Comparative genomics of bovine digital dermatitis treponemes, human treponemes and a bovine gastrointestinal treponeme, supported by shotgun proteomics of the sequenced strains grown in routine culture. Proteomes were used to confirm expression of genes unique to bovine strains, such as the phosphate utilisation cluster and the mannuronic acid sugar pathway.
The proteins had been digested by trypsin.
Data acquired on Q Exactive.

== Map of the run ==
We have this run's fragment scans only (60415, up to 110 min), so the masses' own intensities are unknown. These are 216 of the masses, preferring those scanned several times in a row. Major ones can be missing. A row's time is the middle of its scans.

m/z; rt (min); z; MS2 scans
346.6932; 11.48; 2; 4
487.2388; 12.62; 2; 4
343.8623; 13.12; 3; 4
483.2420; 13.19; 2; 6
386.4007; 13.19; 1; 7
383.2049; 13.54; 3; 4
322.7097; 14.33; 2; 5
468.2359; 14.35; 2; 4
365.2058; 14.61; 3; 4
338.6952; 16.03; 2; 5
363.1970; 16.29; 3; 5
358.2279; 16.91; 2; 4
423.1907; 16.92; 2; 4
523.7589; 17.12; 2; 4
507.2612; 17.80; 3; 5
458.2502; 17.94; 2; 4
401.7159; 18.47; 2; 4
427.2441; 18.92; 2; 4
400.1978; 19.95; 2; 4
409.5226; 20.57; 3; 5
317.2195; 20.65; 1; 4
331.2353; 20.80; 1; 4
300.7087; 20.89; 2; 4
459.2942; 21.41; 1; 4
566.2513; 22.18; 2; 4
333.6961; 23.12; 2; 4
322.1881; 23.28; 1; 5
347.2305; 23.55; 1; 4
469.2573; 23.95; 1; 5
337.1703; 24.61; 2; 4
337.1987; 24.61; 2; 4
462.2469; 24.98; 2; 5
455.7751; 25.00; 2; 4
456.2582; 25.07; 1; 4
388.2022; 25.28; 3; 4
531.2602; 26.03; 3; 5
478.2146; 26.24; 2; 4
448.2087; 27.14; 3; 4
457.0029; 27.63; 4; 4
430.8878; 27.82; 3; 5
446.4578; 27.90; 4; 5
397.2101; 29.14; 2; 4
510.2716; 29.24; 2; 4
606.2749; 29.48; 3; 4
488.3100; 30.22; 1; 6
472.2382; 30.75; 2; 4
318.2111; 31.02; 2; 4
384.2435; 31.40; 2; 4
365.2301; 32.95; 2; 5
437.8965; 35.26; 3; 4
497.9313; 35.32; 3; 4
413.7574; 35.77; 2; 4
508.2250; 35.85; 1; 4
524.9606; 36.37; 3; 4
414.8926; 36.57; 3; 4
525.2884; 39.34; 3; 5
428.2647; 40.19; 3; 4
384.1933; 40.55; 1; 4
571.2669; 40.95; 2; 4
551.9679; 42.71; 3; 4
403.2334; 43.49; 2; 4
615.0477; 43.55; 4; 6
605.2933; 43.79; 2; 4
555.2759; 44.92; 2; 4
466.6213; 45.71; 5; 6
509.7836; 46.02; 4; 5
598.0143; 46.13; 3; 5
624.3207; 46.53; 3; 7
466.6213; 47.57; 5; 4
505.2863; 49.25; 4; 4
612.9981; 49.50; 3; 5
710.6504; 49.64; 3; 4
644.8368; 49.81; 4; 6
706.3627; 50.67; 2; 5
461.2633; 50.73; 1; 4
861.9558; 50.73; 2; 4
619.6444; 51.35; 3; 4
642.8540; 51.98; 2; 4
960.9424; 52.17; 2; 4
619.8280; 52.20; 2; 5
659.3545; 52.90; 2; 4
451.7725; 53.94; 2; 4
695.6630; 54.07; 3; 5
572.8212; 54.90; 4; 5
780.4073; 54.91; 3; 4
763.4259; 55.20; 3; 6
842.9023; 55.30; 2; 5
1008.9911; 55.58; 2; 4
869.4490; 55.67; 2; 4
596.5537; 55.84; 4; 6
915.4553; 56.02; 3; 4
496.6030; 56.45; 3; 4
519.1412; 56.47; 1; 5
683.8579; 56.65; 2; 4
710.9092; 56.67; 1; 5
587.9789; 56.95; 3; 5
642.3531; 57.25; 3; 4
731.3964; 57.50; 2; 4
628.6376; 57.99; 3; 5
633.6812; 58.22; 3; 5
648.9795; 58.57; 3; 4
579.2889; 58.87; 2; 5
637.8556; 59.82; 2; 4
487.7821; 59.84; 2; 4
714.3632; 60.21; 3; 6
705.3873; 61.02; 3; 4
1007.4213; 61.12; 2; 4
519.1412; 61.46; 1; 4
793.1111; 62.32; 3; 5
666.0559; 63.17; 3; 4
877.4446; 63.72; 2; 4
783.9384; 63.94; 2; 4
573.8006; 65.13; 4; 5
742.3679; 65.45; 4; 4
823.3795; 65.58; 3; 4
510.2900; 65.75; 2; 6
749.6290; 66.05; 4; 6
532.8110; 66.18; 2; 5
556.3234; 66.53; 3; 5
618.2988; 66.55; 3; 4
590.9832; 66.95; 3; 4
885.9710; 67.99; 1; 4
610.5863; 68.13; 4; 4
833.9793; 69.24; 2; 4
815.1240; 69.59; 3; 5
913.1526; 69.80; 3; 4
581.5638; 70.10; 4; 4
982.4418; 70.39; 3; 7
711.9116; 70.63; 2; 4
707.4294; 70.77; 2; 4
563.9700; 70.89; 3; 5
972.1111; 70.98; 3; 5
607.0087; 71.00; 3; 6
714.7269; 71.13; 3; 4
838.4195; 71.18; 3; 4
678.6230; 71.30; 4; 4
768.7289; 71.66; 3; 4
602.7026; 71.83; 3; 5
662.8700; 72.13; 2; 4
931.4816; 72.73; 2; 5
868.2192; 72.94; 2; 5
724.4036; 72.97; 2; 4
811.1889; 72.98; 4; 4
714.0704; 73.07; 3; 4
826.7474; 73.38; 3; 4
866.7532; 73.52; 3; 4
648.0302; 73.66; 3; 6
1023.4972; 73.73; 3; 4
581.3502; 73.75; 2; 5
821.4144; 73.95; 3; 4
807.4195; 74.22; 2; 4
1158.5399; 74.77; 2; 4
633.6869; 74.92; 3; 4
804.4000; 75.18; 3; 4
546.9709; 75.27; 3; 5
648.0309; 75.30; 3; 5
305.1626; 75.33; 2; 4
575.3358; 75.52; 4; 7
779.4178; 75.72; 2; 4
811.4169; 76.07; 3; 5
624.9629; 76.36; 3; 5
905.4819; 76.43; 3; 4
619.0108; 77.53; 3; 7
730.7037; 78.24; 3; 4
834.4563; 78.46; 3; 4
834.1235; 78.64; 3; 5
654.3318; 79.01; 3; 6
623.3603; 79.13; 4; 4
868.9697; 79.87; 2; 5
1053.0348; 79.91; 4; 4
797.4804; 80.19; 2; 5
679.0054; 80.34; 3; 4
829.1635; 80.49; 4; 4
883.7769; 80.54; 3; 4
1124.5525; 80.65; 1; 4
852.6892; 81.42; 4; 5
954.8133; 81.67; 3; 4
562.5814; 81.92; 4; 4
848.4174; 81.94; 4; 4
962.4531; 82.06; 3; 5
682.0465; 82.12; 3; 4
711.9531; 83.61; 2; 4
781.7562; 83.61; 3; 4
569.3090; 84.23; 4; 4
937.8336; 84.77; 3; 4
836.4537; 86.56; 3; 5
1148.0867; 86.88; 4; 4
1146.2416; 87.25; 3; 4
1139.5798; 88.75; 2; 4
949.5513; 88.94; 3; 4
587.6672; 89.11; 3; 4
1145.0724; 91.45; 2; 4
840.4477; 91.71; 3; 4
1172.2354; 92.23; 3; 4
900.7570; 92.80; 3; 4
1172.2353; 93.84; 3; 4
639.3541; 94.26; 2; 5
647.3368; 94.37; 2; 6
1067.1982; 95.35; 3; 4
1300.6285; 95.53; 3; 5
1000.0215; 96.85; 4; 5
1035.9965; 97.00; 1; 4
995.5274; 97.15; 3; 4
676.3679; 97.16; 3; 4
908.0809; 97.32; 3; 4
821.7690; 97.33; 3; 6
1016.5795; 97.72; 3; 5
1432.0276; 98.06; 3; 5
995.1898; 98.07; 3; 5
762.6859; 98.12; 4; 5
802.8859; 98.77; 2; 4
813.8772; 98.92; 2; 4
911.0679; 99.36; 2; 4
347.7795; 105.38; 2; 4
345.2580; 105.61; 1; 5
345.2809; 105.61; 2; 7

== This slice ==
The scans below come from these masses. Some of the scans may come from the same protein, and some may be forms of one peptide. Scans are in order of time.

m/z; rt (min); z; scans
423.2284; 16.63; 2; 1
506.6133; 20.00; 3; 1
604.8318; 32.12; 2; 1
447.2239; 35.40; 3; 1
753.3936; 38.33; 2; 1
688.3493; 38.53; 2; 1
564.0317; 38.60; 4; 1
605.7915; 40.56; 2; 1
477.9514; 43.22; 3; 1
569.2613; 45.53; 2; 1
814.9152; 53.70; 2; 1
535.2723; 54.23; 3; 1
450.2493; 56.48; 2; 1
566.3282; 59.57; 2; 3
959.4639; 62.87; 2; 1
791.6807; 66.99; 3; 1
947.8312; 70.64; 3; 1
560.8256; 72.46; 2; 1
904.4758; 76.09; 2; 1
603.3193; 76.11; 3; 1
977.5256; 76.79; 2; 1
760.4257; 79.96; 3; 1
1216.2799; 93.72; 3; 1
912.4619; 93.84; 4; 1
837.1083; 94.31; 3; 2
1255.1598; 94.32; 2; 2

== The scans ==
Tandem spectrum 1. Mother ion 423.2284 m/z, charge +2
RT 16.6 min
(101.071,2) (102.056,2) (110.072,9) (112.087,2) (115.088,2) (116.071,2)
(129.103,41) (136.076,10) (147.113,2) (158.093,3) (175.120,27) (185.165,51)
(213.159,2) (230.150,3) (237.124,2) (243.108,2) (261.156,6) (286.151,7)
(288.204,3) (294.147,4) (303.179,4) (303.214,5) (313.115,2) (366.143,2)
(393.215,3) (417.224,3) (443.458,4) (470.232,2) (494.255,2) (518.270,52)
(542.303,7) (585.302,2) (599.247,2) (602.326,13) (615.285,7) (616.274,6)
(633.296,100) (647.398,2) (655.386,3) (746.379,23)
Top candidate: VIDTNQR
Probability correct: 0.99
From: cysteine-S-conjugate beta-lyase (FUT82_15185, A0AAE6M9F7, Treponema phagedenis)
Fragment annotation:
175.120 → y1 +R
303.179 → y2 +Q
417.224 → y3 +N
518.270 → y4 +T
633.296 → y5 +D
746.379 → y6 +I
213.159 → b2 +VI
158.093 → y1-NH3
286.151 → y2-NH3
615.285 → y5-H2O
616.274 → y5-NH3
185.165 → a2
243.108 → int(NQ)
101.071 → Q immonium
112.087 → R-NH3 immonium

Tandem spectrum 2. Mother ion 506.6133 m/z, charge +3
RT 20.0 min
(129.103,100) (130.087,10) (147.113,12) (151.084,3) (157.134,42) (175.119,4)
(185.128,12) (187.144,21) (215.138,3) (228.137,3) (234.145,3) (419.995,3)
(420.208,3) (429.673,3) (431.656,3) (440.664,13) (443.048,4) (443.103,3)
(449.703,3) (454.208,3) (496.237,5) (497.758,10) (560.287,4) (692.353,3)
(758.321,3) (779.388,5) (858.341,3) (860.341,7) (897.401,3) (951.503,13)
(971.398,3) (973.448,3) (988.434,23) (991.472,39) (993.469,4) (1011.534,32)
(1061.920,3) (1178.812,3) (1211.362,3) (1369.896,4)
Top candidate: ALTIKPDSSGKDASK
Probability correct: 0.99
From: Ig-like domain-containing protein (FUT82_10250, A0AAE6M7Y1, Treponema phagedenis)
Fragment annotation:
147.113 → y1 +K
234.145 → y2 +S
420.208 → y4 +DA
692.353 → y7 +SGK
779.388 → y8 +S
991.472 → y10 +PD
496.237 → y10++
560.287 → y11++ +K
185.128 → b2 +AL
129.103 → y1-H2O
130.087 → y1-NH3
973.448 → y10-H2O
157.134 → a2

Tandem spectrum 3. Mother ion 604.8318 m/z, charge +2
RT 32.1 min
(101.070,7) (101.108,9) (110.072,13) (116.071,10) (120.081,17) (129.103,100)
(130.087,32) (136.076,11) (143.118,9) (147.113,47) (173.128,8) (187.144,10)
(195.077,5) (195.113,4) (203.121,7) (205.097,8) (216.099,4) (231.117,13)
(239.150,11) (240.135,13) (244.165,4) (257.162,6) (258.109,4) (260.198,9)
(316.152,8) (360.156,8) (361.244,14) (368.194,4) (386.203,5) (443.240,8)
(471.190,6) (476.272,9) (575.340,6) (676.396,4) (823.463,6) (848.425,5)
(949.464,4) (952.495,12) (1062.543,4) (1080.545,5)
Top candidate: KQEFTVDTIK
Probability correct: 0.99
From: Uncharacterized protein (TPHV1_90081, A0A0B7H0P4, Treponema phagedenis)
Fragment annotation:
147.113 → y1 +K
260.198 → y2 +I
361.244 → y3 +T
476.272 → y4 +D
575.340 → y5 +V
676.396 → y6 +T
823.463 → y7 +F
952.495 → y8 +E
1080.545 → y9 +Q
257.162 → b2 +KQ
386.203 → b3 +E
848.425 → b7
949.464 → b8 +T
1062.543 → b9 +I
129.103 → y1-H2O
130.087 → y1-NH3
239.150 → b2-H2O
240.135 → b2-NH3
368.194 → b3-H2O
101.108 → a1
258.109 → int(QE)
316.152 → int(TVD)
101.070 → Q immonium
120.081 → F immonium

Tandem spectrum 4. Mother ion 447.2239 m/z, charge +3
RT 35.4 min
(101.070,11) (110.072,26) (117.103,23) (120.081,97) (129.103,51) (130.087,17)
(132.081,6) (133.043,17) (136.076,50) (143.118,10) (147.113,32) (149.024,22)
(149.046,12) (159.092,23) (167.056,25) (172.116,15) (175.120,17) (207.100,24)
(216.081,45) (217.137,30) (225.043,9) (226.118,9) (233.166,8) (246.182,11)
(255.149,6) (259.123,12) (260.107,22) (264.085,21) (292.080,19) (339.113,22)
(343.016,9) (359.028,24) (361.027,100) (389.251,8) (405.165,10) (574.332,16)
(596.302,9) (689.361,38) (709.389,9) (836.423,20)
Top candidate: VC(+57.02)MLFNGQDKK
Probability correct: 0.90
From: Uncharacterized protein (TPHV1_90081, A0A0B7H0P4, Treponema phagedenis) (or a close relative)
Fragment annotation:
147.113 → y1 +K
689.361 → y6
836.423 → y7 +F
260.107 → b2 +VC(+57.02)
129.103 → y1-H2O
130.087 → y1-NH3
405.165 → int(C(+57.02)ML)
101.070 → Q immonium
120.081 → F immonium
133.043 → C(cam) immonium

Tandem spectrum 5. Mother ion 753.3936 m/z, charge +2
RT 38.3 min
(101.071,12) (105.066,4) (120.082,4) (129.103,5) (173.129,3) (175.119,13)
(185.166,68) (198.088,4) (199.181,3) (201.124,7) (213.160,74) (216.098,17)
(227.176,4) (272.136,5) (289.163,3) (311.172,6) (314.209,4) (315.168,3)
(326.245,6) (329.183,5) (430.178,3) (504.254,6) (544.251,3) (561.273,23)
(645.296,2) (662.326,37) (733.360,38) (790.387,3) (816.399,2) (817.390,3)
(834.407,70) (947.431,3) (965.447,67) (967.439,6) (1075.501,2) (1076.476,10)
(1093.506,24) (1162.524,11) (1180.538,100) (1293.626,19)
Top candidate: VLISQMTATGSQNR
Probability correct: 0.99
From: Uncharacterized protein (TPHV1_90081, A0A0B7H0P4, Treponema phagedenis)
Fragment annotation:
175.119 → y1 +R
289.163 → y2 +N
504.254 → y4 +SQ
561.273 → y5 +G
662.326 → y6 +T
733.360 → y7 +A
834.407 → y8 +T
965.447 → y9 +M
1093.506 → y10 +Q
1180.538 → y11 +S
1293.626 → y12 +I
213.160 → b2 +VL
326.245 → b3 +I
272.136 → y2-NH3
544.251 → y5-NH3
645.296 → y6-NH3
816.399 → y8-H2O
817.390 → y8-NH3
947.431 → y9-H2O
1075.501 → y10-H2O
1076.476 → y10-NH3
1162.524 → y11-H2O
185.166 → a2
173.129 → int(IS-CO)
198.088 → int(SQ-H2O)
199.181 → int(LI-CO)
201.124 → int(IS)
216.098 → int(SQ)
227.176 → int(LI)
311.172 → int(ISQ-H2O)
314.209 → int(LIS)
329.183 → int(ISQ)
101.071 → Q immonium

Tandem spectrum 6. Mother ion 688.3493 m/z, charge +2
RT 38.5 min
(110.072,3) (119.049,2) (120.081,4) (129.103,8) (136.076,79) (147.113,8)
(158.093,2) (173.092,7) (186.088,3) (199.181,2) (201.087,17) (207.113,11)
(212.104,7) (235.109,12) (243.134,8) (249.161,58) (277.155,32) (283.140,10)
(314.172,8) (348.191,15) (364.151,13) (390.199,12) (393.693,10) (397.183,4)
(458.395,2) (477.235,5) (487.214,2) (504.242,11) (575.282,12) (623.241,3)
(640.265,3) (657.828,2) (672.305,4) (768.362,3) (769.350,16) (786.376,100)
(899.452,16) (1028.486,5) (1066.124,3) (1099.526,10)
Top candidate: LYAELPNANGGEK
Probability correct: 0.99
From: Ig-like domain-containing protein (FUT82_10250, A0AAE6M7Y1, Treponema phagedenis)
Fragment annotation:
147.113 → y1 +K
390.199 → y4 +GGE
504.242 → y5 +N
575.282 → y6 +A
786.376 → y8 +PN
393.693 → y8++
899.452 → y9 +L
1099.526 → y11 +AE
277.155 → b2 +LY
348.191 → b3 +A
477.235 → b4 +E
129.103 → y1-H2O
487.214 → y5-NH3
672.305 → y7-NH3
768.362 → y8-H2O
769.350 → y8-NH3
249.161 → a2
158.093 → int(NA-CO)
173.092 → int(AE-CO)
186.088 → int(NA)
201.087 → int(AE)
207.113 → int(YA-CO)
212.104 → int(PN)
235.109 → int(YA)
243.134 → int(EL)
283.140 → int(PNA)
314.172 → int(AEL)
364.151 → int(YAE)
397.183 → int(PNAN)
136.076 → Y immonium

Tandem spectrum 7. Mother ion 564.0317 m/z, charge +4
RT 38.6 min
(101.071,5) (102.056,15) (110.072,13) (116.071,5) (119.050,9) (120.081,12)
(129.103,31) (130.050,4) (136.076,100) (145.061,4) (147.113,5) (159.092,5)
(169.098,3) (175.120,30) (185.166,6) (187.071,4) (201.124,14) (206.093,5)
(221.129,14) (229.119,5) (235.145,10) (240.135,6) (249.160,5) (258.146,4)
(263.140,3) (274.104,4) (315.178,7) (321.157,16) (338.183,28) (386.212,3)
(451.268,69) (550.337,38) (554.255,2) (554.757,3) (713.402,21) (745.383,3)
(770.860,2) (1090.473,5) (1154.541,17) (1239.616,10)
Top candidate: VEKENMHTQGISGEYVIYR
Probability correct: 0.90
From: Uncharacterized protein (TPHV1_90081, A0A0B7H0P4, Treponema phagedenis)
Fragment annotation:
175.120 → y1 +R
338.183 → y2 +Y
451.268 → y3 +I
550.337 → y4 +V
713.402 → y5 +Y
229.119 → b2 +VE
1154.541 → b10
770.860 → b14++
321.157 → y2-NH3
201.124 → a2
145.061 → int(SG)
187.071 → int(GE)
235.145 → int(YV-CO)
240.135 → int(EK-H2O)
258.146 → int(EK)
263.140 → int(YV)
274.104 → int(SGE)
101.071 → Q immonium
102.056 → E immonium
110.072 → H immonium
136.076 → Y immonium

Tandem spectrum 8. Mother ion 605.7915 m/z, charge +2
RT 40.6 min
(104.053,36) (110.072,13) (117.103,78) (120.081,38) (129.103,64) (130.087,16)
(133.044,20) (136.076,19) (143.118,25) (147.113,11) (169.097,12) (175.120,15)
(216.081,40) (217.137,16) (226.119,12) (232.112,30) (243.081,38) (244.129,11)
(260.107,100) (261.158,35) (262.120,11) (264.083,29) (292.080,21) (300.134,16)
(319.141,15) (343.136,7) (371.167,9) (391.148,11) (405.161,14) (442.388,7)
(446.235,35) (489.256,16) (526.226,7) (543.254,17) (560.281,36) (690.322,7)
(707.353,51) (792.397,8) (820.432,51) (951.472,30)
Top candidate: VC(+57.02)MLFNGQNK
Probability correct: 0.99
From: Uncharacterized protein (TPHV1_90081, A0A0B7H0P4, Treponema phagedenis)
Fragment annotation:
147.113 → y1 +K
261.158 → y2 +N
446.235 → y4 +GQ
560.281 → y5 +N
707.353 → y6 +F
820.432 → y7 +L
951.472 → y8 +M
260.107 → b2 +VC(+57.02)
391.148 → b3 +M
129.103 → y1-H2O
130.087 → y1-NH3
244.129 → y2-NH3
543.254 → y5-NH3
690.322 → y6-NH3
232.112 → a2
262.120 → int(FN)
264.083 → int(C(+57.02)M-CO)
292.080 → int(C(+57.02)M)
319.141 → int(FNG)
405.161 → int(C(+57.02)ML)
104.053 → M immonium
120.081 → F immonium
133.044 → C(cam) immonium

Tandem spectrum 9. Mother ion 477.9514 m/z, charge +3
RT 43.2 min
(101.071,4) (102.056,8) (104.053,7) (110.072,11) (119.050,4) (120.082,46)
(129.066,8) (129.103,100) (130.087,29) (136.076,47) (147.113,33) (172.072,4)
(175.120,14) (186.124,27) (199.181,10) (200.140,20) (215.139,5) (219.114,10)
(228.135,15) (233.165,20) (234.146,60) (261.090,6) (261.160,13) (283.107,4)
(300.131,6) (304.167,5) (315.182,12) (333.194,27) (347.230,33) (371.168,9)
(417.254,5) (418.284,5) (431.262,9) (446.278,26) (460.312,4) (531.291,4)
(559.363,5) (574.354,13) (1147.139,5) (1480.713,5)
Top candidate: GKFILNGQNIISK
Probability correct: 0.99
From: Uncharacterized protein (TPHV1_90081, A0A0B7H0P4, Treponema phagedenis)
Fragment annotation:
147.113 → y1 +K
234.146 → y2 +S
347.230 → y3 +I
460.312 → y4 +I
574.354 → y5 +N
186.124 → b2 +GK
333.194 → b3 +F
446.278 → b4 +I
559.363 → b5 +L
129.103 → y1-H2O
130.087 → y1-NH3
315.182 → b3-H2O
418.284 → a4
172.072 → int(NG)
200.140 → int(LN-CO)
228.135 → int(LN)
233.165 → int(FI-CO)
261.160 → int(FI)
300.131 → int(NGQ)
101.071 → Q immonium
120.082 → F immonium

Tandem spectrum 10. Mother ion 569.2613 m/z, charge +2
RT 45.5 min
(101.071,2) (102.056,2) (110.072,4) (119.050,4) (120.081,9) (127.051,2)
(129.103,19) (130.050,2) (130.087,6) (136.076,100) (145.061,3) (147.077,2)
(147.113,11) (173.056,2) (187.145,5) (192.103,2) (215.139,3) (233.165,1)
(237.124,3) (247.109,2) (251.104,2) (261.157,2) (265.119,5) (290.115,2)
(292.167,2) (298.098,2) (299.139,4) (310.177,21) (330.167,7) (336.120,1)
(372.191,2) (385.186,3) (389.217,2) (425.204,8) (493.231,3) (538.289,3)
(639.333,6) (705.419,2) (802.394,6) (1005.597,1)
Top candidate: DGYYTIDYK
Probability correct: 0.99
From: cysteine-S-conjugate beta-lyase (FUT82_15185, A0AAE6M9F7, Treponema phagedenis)
Fragment annotation:
147.113 → y1 +K
310.177 → y2 +Y
425.204 → y3 +D
538.289 → y4 +I
639.333 → y5 +T
802.394 → y6 +Y
173.056 → b2 +DG
336.120 → b3 +Y
129.103 → y1-H2O
130.087 → y1-NH3
292.167 → y2-H2O
145.061 → a2
187.145 → int(TI-CO)
215.139 → int(TI)
237.124 → int(YT-CO)
247.109 → int(YT-H2O)
265.119 → int(YT)
330.167 → int(TID)
493.231 → int(YTID)
136.076 → Y immonium

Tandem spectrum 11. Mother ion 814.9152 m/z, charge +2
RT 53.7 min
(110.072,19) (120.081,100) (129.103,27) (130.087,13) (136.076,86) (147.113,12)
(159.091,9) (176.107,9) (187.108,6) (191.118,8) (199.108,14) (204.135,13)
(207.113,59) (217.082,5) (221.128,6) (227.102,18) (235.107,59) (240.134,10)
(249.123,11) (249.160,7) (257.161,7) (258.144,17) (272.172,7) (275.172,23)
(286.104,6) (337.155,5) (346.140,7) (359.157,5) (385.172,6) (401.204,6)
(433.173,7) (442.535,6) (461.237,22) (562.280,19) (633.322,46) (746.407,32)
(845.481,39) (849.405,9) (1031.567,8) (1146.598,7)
Top candidate: YAFTDSVVIATGEQK
Probability correct: 0.99
From: Ig-like domain-containing protein (FUT82_10250, A0AAE6M7Y1, Treponema phagedenis)
Fragment annotation:
147.113 → y1 +K
275.172 → y2 +Q
461.237 → y4 +GE
562.280 → y5 +T
633.322 → y6 +A
746.407 → y7 +I
845.481 → y8 +V
1031.567 → y10 +SV
1146.598 → y11 +D
235.107 → b2 +YA
129.103 → y1-H2O
130.087 → y1-NH3
257.161 → y2-H2O
258.144 → y2-NH3
207.113 → a2
187.108 → int(SV)
217.082 → int(TD)
221.128 → int(FT-CO)
249.123 → int(FT)
359.157 → int(ATGE)
401.204 → int(DSVV)
120.081 → F immonium
136.076 → Y immonium

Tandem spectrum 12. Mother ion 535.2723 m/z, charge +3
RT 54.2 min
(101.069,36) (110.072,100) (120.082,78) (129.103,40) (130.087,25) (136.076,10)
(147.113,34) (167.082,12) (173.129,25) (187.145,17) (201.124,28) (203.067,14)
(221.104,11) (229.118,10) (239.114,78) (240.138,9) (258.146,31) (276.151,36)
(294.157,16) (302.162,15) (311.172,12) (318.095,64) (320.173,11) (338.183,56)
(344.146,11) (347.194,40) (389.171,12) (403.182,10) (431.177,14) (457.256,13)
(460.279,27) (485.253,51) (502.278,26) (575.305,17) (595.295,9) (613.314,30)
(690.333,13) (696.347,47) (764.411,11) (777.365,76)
Top candidate: HTVFQTLSDDLAEK
Probability correct: 0.99
From: cysteine-S-conjugate beta-lyase (FUT82_15185, A0AAE6M9F7, Treponema phagedenis)
Fragment annotation:
147.113 → y1 +K
347.194 → y3 +AE
460.279 → y4 +L
575.305 → y5 +D
690.333 → y6 +D
777.365 → y7 +S
239.114 → b2 +HT
338.183 → b3 +V
485.253 → b4 +F
613.314 → b5 +Q
129.103 → y1-H2O
130.087 → y1-NH3
258.146 → y2-H2O
221.104 → b2-H2O
320.173 → b3-H2O
595.295 → b5-H2O
696.347 → b6-H2O
457.256 → a4
173.129 → int(TV-CO)
201.124 → int(TV)
203.067 → int(SD)
229.118 → int(DL)
318.095 → int(SDD)
344.146 → int(DDL)
431.177 → int(LSDD)
110.072 → H immonium
120.082 → F immonium

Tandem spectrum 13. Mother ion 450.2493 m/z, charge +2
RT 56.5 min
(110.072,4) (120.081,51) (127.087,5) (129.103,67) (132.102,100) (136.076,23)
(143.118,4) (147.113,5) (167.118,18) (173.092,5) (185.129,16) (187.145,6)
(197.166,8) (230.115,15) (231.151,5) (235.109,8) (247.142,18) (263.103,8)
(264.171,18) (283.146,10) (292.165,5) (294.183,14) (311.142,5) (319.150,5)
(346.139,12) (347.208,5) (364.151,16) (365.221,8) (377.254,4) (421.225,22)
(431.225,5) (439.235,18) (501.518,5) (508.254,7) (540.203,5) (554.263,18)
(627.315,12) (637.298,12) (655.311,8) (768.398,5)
Top candidate: KYFDTLL
Probability correct: 0.99
From: Uncharacterized protein (TPHV1_90081, A0A0B7H0P4, Treponema phagedenis)
Fragment annotation:
132.102 → y1 +L
292.165 → b2 +KY
439.235 → b3 +F
554.263 → b4 +D
655.311 → b5 +T
768.398 → b6 +L
421.225 → b3-H2O
637.298 → b5-H2O
319.150 → b5-H2O++
264.171 → a2
627.315 → a5
235.109 → int(FD-CO)
263.103 → int(FD)
283.146 → int(YF-CO)
311.142 → int(YF)
346.139 → int(FDT-H2O)
364.151 → int(FDT)
120.081 → F immonium
136.076 → Y immonium

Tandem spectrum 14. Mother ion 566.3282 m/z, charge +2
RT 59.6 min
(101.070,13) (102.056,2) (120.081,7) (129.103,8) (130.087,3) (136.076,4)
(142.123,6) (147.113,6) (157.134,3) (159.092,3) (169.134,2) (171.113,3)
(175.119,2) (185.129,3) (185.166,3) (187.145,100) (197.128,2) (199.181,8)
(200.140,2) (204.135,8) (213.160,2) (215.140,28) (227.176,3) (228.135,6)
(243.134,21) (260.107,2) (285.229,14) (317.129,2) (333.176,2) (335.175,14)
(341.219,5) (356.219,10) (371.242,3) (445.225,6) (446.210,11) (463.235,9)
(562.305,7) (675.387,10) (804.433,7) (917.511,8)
Top candidate: TILELVQMGK
Probability correct: 0.99
From: Uncharacterized protein (TPHV1_90081, A0A0B7H0P4, Treponema phagedenis)
Fragment annotation:
147.113 → y1 +K
204.135 → y2 +G
335.175 → y3 +M
463.235 → y4 +Q
562.305 → y5 +V
675.387 → y6 +L
804.433 → y7 +E
917.511 → y8 +L
215.140 → b2 +TI
129.103 → y1-H2O
130.087 → y1-NH3
445.225 → y4-H2O
446.210 → y4-NH3
197.128 → b2-H2O
187.145 → a2
185.166 → int(LV-CO)
199.181 → int(IL-CO)
200.140 → int(VQ-CO)
213.160 → int(LV)
227.176 → int(IL)
228.135 → int(VQ)
243.134 → int(LE)
260.107 → int(QM)
317.129 → int(QMG)
341.219 → int(LVQ)
356.219 → int(ILE)
101.070 → Q immonium
102.056 → E immonium

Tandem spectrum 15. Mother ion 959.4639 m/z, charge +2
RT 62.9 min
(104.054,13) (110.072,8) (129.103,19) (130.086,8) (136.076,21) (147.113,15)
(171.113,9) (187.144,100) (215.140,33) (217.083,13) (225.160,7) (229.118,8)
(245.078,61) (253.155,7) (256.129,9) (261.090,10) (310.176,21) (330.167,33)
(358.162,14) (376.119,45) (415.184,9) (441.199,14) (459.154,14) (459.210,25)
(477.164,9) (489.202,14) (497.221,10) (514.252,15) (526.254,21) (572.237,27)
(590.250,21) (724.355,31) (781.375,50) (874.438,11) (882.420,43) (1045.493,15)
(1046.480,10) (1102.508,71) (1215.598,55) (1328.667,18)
Top candidate: TIDEMILGYTGPTSEYK
Probability correct: 0.99
From: cysteine-S-conjugate beta-lyase (FUT82_15185, A0AAE6M9F7, Treponema phagedenis)
Fragment annotation:
147.113 → y1 +K
310.176 → y2 +Y
526.254 → y4 +SE
724.355 → y6 +PT
781.375 → y7 +G
882.420 → y8 +T
1045.493 → y9 +Y
1102.508 → y10 +G
1215.598 → y11 +L
1328.667 → y12 +I
215.140 → b2 +TI
330.167 → b3 +D
459.210 → b4 +E
590.250 → b5 +M
129.103 → y1-H2O
130.086 → y1-NH3
441.199 → b4-H2O
572.237 → b5-H2O
187.144 → a2
171.113 → int(LG)
217.083 → int(SE)
229.118 → int(ID)
245.078 → int(DE)
256.129 → int(TGP)
261.090 → int(EM)
358.162 → int(IDE)
376.119 → int(DEM)
415.184 → int(PTSE)
489.202 → int(IDEM)
104.054 → M immonium
136.076 → Y immonium

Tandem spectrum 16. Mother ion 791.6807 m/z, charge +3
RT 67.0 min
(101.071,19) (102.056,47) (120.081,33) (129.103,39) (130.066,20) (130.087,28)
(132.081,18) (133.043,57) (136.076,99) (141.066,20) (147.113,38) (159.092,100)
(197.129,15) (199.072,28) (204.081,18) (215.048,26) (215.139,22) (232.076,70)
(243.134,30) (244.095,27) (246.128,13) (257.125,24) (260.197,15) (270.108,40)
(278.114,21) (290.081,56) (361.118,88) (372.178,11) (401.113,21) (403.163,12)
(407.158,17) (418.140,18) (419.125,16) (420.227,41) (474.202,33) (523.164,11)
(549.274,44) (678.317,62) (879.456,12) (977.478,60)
Top candidate: AC(+57.02)EIVYNEC(+57.02)EQWLEEC(+57.02)LK
Probability correct: 0.99
From: cysteine-S-conjugate beta-lyase (FUT82_15185, A0AAE6M9F7, Treponema phagedenis)
Fragment annotation:
147.113 → y1 +K
260.197 → y2 +L
420.227 → y3 +C(+57.02)
549.274 → y4 +E
678.317 → y5 +E
977.478 → y7 +WL
232.076 → b2 +AC(+57.02)
361.118 → b3 +E
474.202 → b4 +I
129.103 → y1-H2O
130.087 → y1-NH3
204.081 → a2
215.139 → int(EI-CO)
243.134 → int(EI)
244.095 → int(NE)
278.114 → int(YN)
290.081 → int(C(+57.02)E)
372.178 → int(LEE)
401.113 → int(EC(+57.02)E-H2O)
403.163 → int(C(+57.02)EI)
407.158 → int(YNE)
418.140 → int(C(+57.02)EQ)
419.125 → int(EC(+57.02)E)
101.071 → Q immonium
102.056 → E immonium
133.043 → C(cam) immonium
136.076 → Y immonium
159.092 → W immonium

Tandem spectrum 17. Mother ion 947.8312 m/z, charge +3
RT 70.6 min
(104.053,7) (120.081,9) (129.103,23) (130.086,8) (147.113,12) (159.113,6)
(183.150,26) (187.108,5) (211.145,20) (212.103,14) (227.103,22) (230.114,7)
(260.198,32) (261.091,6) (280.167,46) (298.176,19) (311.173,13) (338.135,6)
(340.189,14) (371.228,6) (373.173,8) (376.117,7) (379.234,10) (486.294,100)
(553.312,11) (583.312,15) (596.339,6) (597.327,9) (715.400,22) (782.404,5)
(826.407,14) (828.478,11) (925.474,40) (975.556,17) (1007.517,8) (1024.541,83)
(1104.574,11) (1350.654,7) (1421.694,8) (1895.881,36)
Top candidate: KNPNVSEGVVPLSVADMEFLTQPELK
Probability correct: 0.99
From: cysteine-S-conjugate beta-lyase (FUT82_15185, A0AAE6M9F7, Treponema phagedenis)
Fragment annotation:
147.113 → y1 +K
260.198 → y2 +L
486.294 → y4 +PE
715.400 → y6 +TQ
828.478 → y7 +L
975.556 → y8 +F
1350.654 → y11 +DME
1421.694 → y12 +A
553.312 → b5
826.407 → b8 +SEG
925.474 → b9 +V
1024.541 → b10 +V
1007.517 → b19++
129.103 → y1-H2O
130.086 → y1-NH3
371.228 → y3-H2O
596.339 → y5-H2O
597.327 → y5-NH3
159.113 → int(VS-CO)
183.150 → int(PL-CO)
187.108 → int(VS)
211.145 → int(PL)
212.103 → int(NP)
227.103 → int(PE)
230.114 → int(TQ)
261.091 → int(ME)
280.167 → int(PLS-H2O)
298.176 → int(PLS)
311.173 → int(PNV)
340.189 → int(PEL)
373.173 → int(VSEG)
376.117 → int(DME)
583.312 → int(PLSVAD)
104.053 → M immonium
120.081 → F immonium

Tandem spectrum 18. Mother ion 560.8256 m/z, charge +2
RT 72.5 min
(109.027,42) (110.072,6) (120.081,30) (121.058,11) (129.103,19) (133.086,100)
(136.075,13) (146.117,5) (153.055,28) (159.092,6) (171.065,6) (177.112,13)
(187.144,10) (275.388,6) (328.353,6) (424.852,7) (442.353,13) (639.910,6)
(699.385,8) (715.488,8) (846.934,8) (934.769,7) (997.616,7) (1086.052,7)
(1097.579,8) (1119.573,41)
Top candidate: no reliable match

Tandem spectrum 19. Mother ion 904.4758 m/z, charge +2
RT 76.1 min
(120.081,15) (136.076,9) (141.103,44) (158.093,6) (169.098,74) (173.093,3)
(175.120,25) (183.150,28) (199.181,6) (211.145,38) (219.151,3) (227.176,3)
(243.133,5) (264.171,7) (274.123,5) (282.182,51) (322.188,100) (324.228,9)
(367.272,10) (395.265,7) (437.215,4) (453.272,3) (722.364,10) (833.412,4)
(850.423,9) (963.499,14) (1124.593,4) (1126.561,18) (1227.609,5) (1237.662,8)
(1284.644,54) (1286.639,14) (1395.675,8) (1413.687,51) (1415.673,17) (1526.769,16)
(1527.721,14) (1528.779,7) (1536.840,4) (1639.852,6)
Top candidate: APLIEGTYLQWVDFR
Probability correct: 0.99
From: cysteine-S-conjugate beta-lyase (FUT82_15185, A0AAE6M9F7, Treponema phagedenis)
Fragment annotation:
175.120 → y1 +R
322.188 → y2 +F
437.215 → y3 +D
722.364 → y5 +WV
850.423 → y6 +Q
963.499 → y7 +L
1126.561 → y8 +Y
1227.609 → y9 +T
1284.644 → y10 +G
1413.687 → y11 +E
1526.769 → y12 +I
1639.852 → y13 +L
169.098 → b2 +AP
282.182 → b3 +L
395.265 → b4 +I
158.093 → y1-NH3
1395.675 → y11-H2O
264.171 → b3-H2O
141.103 → a2
367.272 → a4
183.150 → int(PL-CO)
199.181 → int(LI-CO)
211.145 → int(PL)
227.176 → int(LI)
243.133 → int(IE)
324.228 → int(PLI)
453.272 → int(PLIE)
120.081 → F immonium
136.076 → Y immonium

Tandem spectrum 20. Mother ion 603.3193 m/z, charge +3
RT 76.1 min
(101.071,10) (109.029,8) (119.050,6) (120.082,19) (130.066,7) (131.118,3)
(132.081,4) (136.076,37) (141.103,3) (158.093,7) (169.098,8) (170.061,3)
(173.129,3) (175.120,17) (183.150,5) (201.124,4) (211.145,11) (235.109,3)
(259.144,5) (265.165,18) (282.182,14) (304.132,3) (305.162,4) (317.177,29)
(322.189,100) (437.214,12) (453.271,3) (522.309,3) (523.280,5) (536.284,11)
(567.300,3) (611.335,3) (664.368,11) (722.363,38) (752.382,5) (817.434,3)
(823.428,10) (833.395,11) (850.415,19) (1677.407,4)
The same neutral mass as scan 19, in a different charge state and at about the same time. Recurring here: scan 19's b2, b3, y1, y2, y3, y5 and y6.
Top candidate: APLIEGTYLQWVDFR
Probability correct: 0.99
From: cysteine-S-conjugate beta-lyase (FUT82_15185, A0AAE6M9F7, Treponema phagedenis)
Fragment annotation:
175.120 → y1 +R
322.189 → y2 +F
437.214 → y3 +D
536.284 → y4 +V
722.363 → y5 +W
850.415 → y6 +Q
169.098 → b2 +AP
282.182 → b3 +L
158.093 → y1-NH3
305.162 → y2-NH3
833.395 → y6-NH3
664.368 → b7-H2O
141.103 → a2
183.150 → int(PL-CO)
211.145 → int(PL)
453.271 → int(PLIE)
101.071 → Q immonium
120.082 → F immonium
136.076 → Y immonium

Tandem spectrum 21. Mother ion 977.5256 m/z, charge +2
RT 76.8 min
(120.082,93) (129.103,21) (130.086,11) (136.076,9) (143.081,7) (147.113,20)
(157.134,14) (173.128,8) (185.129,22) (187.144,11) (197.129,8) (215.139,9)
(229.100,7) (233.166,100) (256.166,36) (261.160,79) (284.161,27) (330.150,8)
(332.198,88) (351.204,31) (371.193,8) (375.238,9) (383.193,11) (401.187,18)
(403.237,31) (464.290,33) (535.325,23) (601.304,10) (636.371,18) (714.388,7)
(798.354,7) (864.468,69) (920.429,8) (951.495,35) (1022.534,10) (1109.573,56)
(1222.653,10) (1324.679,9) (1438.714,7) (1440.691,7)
Top candidate: FIAALDTISASPMTALGFK
Probability correct: 0.99
From: cysteine-S-conjugate beta-lyase (FUT82_15185, A0AAE6M9F7, Treponema phagedenis)
Fragment annotation:
147.113 → y1 +K
351.204 → y3 +GF
464.290 → y4 +L
535.325 → y5 +A
636.371 → y6 +T
864.468 → y8 +PM
951.495 → y9 +S
1022.534 → y10 +A
1109.573 → y11 +S
1222.653 → y12 +I
1438.714 → y14 +DT
261.160 → b2 +FI
332.198 → b3 +A
403.237 → b4 +A
129.103 → y1-H2O
130.086 → y1-NH3
714.388 → b7-H2O
233.166 → a2
375.238 → a4
143.081 → int(AA)
157.134 → int(IA-CO)
185.129 → int(IA)
187.144 → int(TI-CO)
197.129 → int(TI-H2O)
215.139 → int(TI)
229.100 → int(PM)
256.166 → int(IAA)
330.150 → int(PMT)
371.193 → int(AALD)
401.187 → int(PMTA)
120.082 → F immonium

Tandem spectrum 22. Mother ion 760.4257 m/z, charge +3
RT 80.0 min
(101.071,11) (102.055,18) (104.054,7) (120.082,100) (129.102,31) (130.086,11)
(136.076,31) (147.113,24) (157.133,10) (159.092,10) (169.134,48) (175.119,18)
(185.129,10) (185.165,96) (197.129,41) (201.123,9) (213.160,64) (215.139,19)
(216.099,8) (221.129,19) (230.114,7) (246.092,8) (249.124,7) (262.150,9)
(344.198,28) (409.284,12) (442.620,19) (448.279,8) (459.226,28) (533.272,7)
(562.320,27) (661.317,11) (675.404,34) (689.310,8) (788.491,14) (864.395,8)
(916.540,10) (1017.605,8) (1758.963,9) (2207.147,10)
Top candidate: LVITFPVFDTETQIINTSIK
Probability correct: 0.90
From: Uncharacterized protein (TPHV1_90081, A0A0B7H0P4, Treponema phagedenis)
Fragment annotation:
147.113 → y1 +K
448.279 → y4 +TSI
562.320 → y5 +N
675.404 → y6 +I
788.491 → y7 +I
916.540 → y8 +Q
1017.605 → y9 +T
213.160 → b2 +LV
129.102 → y1-H2O
130.086 → y1-NH3
409.284 → b4-H2O
185.165 → a2
169.134 → int(PV-CO)
197.129 → int(PV)
201.123 → int(SI)
215.139 → int(IT)
216.099 → int(NT)
221.129 → int(TF-CO)
230.114 → int(TQ)
249.124 → int(TF)
344.198 → int(FPV)
459.226 → int(PVFD)
689.310 → int(PVFDTE)
101.071 → Q immonium
102.055 → E immonium
120.082 → F immonium

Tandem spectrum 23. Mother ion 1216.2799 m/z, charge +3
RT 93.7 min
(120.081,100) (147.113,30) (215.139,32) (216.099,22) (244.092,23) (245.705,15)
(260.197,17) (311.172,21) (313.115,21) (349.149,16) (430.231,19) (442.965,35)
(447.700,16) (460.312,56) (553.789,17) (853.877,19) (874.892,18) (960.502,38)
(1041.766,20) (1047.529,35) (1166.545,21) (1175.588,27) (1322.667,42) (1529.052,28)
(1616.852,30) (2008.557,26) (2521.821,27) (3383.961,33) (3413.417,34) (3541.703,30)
Top candidate: LTENSFLSSAAFITINTINESAFQSANEADSLIK
Probability correct: 0.60
From: Uncharacterized protein (TPHV1_90081, A0A0B7H0P4, Treponema phagedenis), if the peptide is right
Fragment annotation:
147.113 → y1 +K
260.197 → y2 +I
460.312 → y4 +SL
960.502 → y9
1047.529 → y10 +S
1175.588 → y11 +Q
1322.667 → y12 +F
215.139 → b2 +LT
216.099 → int(NT)
244.092 → int(EN)
349.149 → int(NSF)
430.231 → int(TINT)
120.081 → F immonium

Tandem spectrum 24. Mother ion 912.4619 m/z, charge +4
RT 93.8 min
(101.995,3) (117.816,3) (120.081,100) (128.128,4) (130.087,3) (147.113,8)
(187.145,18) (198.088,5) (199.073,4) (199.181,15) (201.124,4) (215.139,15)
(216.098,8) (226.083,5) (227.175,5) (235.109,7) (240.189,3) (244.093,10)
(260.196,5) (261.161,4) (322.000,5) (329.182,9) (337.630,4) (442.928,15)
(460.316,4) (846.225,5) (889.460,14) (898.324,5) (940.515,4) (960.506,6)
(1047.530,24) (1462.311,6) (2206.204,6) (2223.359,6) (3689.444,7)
Top candidate: LTENSFLSSAAFITINTINESAFQSANEADSLIK
Probability correct: 0.60
From: Uncharacterized protein (TPHV1_90081, A0A0B7H0P4, Treponema phagedenis), if the peptide is right
Fragment annotation:
147.113 → y1 +K
260.196 → y2 +I
187.145 → y3++ +L
460.316 → y4 +S
889.460 → y8
960.506 → y9 +A
1047.530 → y10 +S
215.139 → b2 +LT
130.087 → y1-NH3
198.088 → int(NT-H2O)
199.181 → int(LI-CO)
201.124 → int(LS)
216.098 → int(NT)
226.083 → int(EN-H2O)
227.175 → int(LI)
235.109 → int(SF)
244.093 → int(EN)
261.161 → int(FL)
329.182 → int(TIN)
120.081 → F immonium

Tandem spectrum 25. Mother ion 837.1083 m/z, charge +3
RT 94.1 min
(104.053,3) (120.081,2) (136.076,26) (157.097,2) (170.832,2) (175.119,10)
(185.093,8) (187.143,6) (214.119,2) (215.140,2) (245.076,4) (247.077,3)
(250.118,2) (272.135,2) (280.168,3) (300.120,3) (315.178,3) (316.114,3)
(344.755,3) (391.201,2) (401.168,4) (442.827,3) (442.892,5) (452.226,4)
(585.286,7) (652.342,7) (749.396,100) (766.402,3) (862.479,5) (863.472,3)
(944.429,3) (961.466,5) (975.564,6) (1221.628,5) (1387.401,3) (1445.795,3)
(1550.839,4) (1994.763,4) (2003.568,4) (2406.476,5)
Top candidate: ITPSDTLAVNYLMDLLPSLYNR
Probability correct: 0.90
From: Uncharacterized protein (TPHV1_90081, A0A0B7H0P4, Treponema phagedenis)
Fragment annotation:
175.119 → y1 +R
452.226 → y3 +YN
652.342 → y5 +SL
749.396 → y6 +P
862.479 → y7 +L
975.564 → y8 +L
1221.628 → y10 +MD
215.140 → b2 +IT
272.135 → y2-NH3
187.143 → a2
157.097 → int(PS-CO)
185.093 → int(PS)
214.119 → int(VN)
247.077 → int(MD)
300.120 → int(PSD)
391.201 → int(NYL)
401.168 → int(TPSD)
585.286 → int(PSDTLA)
104.053 → M immonium
136.076 → Y immonium

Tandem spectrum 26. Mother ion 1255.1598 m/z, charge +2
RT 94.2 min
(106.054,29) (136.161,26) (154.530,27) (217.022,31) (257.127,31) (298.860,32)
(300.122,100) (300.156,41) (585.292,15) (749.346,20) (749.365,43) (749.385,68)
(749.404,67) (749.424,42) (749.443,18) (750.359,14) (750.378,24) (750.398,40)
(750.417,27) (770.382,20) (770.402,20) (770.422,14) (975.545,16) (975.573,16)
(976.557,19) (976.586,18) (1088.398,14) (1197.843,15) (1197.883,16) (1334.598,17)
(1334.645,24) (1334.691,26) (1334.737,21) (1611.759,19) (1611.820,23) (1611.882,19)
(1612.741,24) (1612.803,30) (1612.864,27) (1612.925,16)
Top candidate: ITPSDTLAVNYLMDLLPSLYNR
Probability correct: 0.60
From: Uncharacterized protein (TPHV1_90081, A0A0B7H0P4, Treponema phagedenis), if the peptide is right
Fragment annotation:
749.385 → y6
975.573 → y8 +LL
1334.691 → y11 +LMD
1611.820 → y13 +NY

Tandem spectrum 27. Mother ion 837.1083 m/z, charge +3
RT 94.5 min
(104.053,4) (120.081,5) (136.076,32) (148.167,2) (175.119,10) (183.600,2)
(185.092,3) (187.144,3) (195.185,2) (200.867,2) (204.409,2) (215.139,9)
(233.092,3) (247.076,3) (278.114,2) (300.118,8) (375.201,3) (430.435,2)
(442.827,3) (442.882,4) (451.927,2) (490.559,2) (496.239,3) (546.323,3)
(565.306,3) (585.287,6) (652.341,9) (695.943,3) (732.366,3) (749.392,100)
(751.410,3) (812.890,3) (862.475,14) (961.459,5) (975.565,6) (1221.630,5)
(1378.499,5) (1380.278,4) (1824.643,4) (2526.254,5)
Same precursor as scan 25 and at about the same time. Recurring here: scan 25's b2, y1, y5, y6, y7, y8 and y10.
Top candidate: ITPSDTLAVNYLMDLLPSLYNR
Probability correct: 0.90
From: Uncharacterized protein (TPHV1_90081, A0A0B7H0P4, Treponema phagedenis)
Fragment annotation:
175.119 → y1 +R
565.306 → y4 +LYN
652.341 → y5 +S
749.392 → y6 +P
375.201 → y6++
862.475 → y7 +L
975.565 → y8 +L
1221.630 → y10 +MD
215.139 → b2 +IT
732.366 → y6-NH3
496.239 → b5-H2O
187.144 → a2
185.092 → int(PS)
247.076 → int(MD)
278.114 → int(NY)
300.118 → int(PSD)
585.287 → int(PSDTLA)
104.053 → M immonium
136.076 → Y immonium

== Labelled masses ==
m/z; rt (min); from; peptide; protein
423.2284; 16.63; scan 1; VIDTNQR; cysteine-S-conjugate beta-lyase (A0AAE6M9F7)
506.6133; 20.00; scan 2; ALTIKPDSSGKDASK; Ig-like domain-containing protein (A0AAE6M7Y1)
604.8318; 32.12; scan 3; KQEFTVDTIK; Uncharacterized protein (A0A0B7H0P4)
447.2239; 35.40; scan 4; VC(+57.02)MLFNGQDKK; Uncharacterized protein (A0A0B7H0P4) (or a close relative)
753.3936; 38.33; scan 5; VLISQMTATGSQNR; Uncharacterized protein (A0A0B7H0P4)
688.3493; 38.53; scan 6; LYAELPNANGGEK; Ig-like domain-containing protein (A0AAE6M7Y1)
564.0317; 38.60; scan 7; VEKENMHTQGISGEYVIYR; Uncharacterized protein (A0A0B7H0P4)
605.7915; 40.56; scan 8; VC(+57.02)MLFNGQNK; Uncharacterized protein (A0A0B7H0P4)
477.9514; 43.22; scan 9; GKFILNGQNIISK; Uncharacterized protein (A0A0B7H0P4)
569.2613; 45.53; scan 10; DGYYTIDYK; cysteine-S-conjugate beta-lyase (A0AAE6M9F7)
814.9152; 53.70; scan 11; YAFTDSVVIATGEQK; Ig-like domain-containing protein (A0AAE6M7Y1)
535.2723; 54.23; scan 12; HTVFQTLSDDLAEK; cysteine-S-conjugate beta-lyase (A0AAE6M9F7)
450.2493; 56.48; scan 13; KYFDTLL; Uncharacterized protein (A0A0B7H0P4)
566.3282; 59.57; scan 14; TILELVQMGK; Uncharacterized protein (A0A0B7H0P4)
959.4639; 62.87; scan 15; TIDEMILGYTGPTSEYK; cysteine-S-conjugate beta-lyase (A0AAE6M9F7)
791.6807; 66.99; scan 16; AC(+57.02)EIVYNEC(+57.02)EQWLEEC(+57.02)LK; cysteine-S-conjugate beta-lyase (A0AAE6M9F7)
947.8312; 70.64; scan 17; KNPNVSEGVVPLSVADMEFLTQPELK; cysteine-S-conjugate beta-lyase (A0AAE6M9F7)
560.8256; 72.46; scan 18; unassigned; -
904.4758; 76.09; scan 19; APLIEGTYLQWVDFR; cysteine-S-conjugate beta-lyase (A0AAE6M9F7)
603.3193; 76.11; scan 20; APLIEGTYLQWVDFR; cysteine-S-conjugate beta-lyase (A0AAE6M9F7)
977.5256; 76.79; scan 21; FIAALDTISASPMTALGFK; cysteine-S-conjugate beta-lyase (A0AAE6M9F7)
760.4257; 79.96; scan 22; LVITFPVFDTETQIINTSIK; Uncharacterized protein (A0A0B7H0P4)
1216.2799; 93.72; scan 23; LTENSFLSSAAFITINTINESAFQSANEADSLIK (uncertain); Uncharacterized protein (A0A0B7H0P4), if the peptide is right
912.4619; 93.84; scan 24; LTENSFLSSAAFITINTINESAFQSANEADSLIK (uncertain); Uncharacterized protein (A0A0B7H0P4), if the peptide is right
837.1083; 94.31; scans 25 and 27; ITPSDTLAVNYLMDLLPSLYNR; Uncharacterized protein (A0A0B7H0P4)
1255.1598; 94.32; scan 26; ITPSDTLAVNYLMDLLPSLYNR (uncertain); Uncharacterized protein (A0A0B7H0P4), if the peptide is right

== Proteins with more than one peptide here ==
- Scans 1, 10, 12, 15, 16, 17, 19, 20 and 21: 8 peptides of cysteine-S-conjugate beta-lyase (FUT82_15185, A0AAE6M9F7, Treponema phagedenis). These scans cover residues 25-50, 56-72, 146-154, 216-229, 261-304 and 319-333 of its 395 residues.
- Scans 2, 6 and 11: 3 peptides of Ig-like domain-containing protein (FUT82_10250, A0AAE6M7Y1, Treponema phagedenis). These scans cover residues 780-794, 856-868 and 898-912 of its 2999 residues.
- Scans 3, 4, 5, 7, 8, 9, 13, 14, 22, 25 and 27: 10 peptides of Uncharacterized protein (TPHV1_90081, A0A0B7H0P4, Treponema phagedenis). These scans cover residues 20-38, 71-116, 166-175, 209-218, 272-305 and 332-338 of its 338 residues. 1 of the peptides could also come from a close relative. Scans 23, 24 and 26 may belong here too.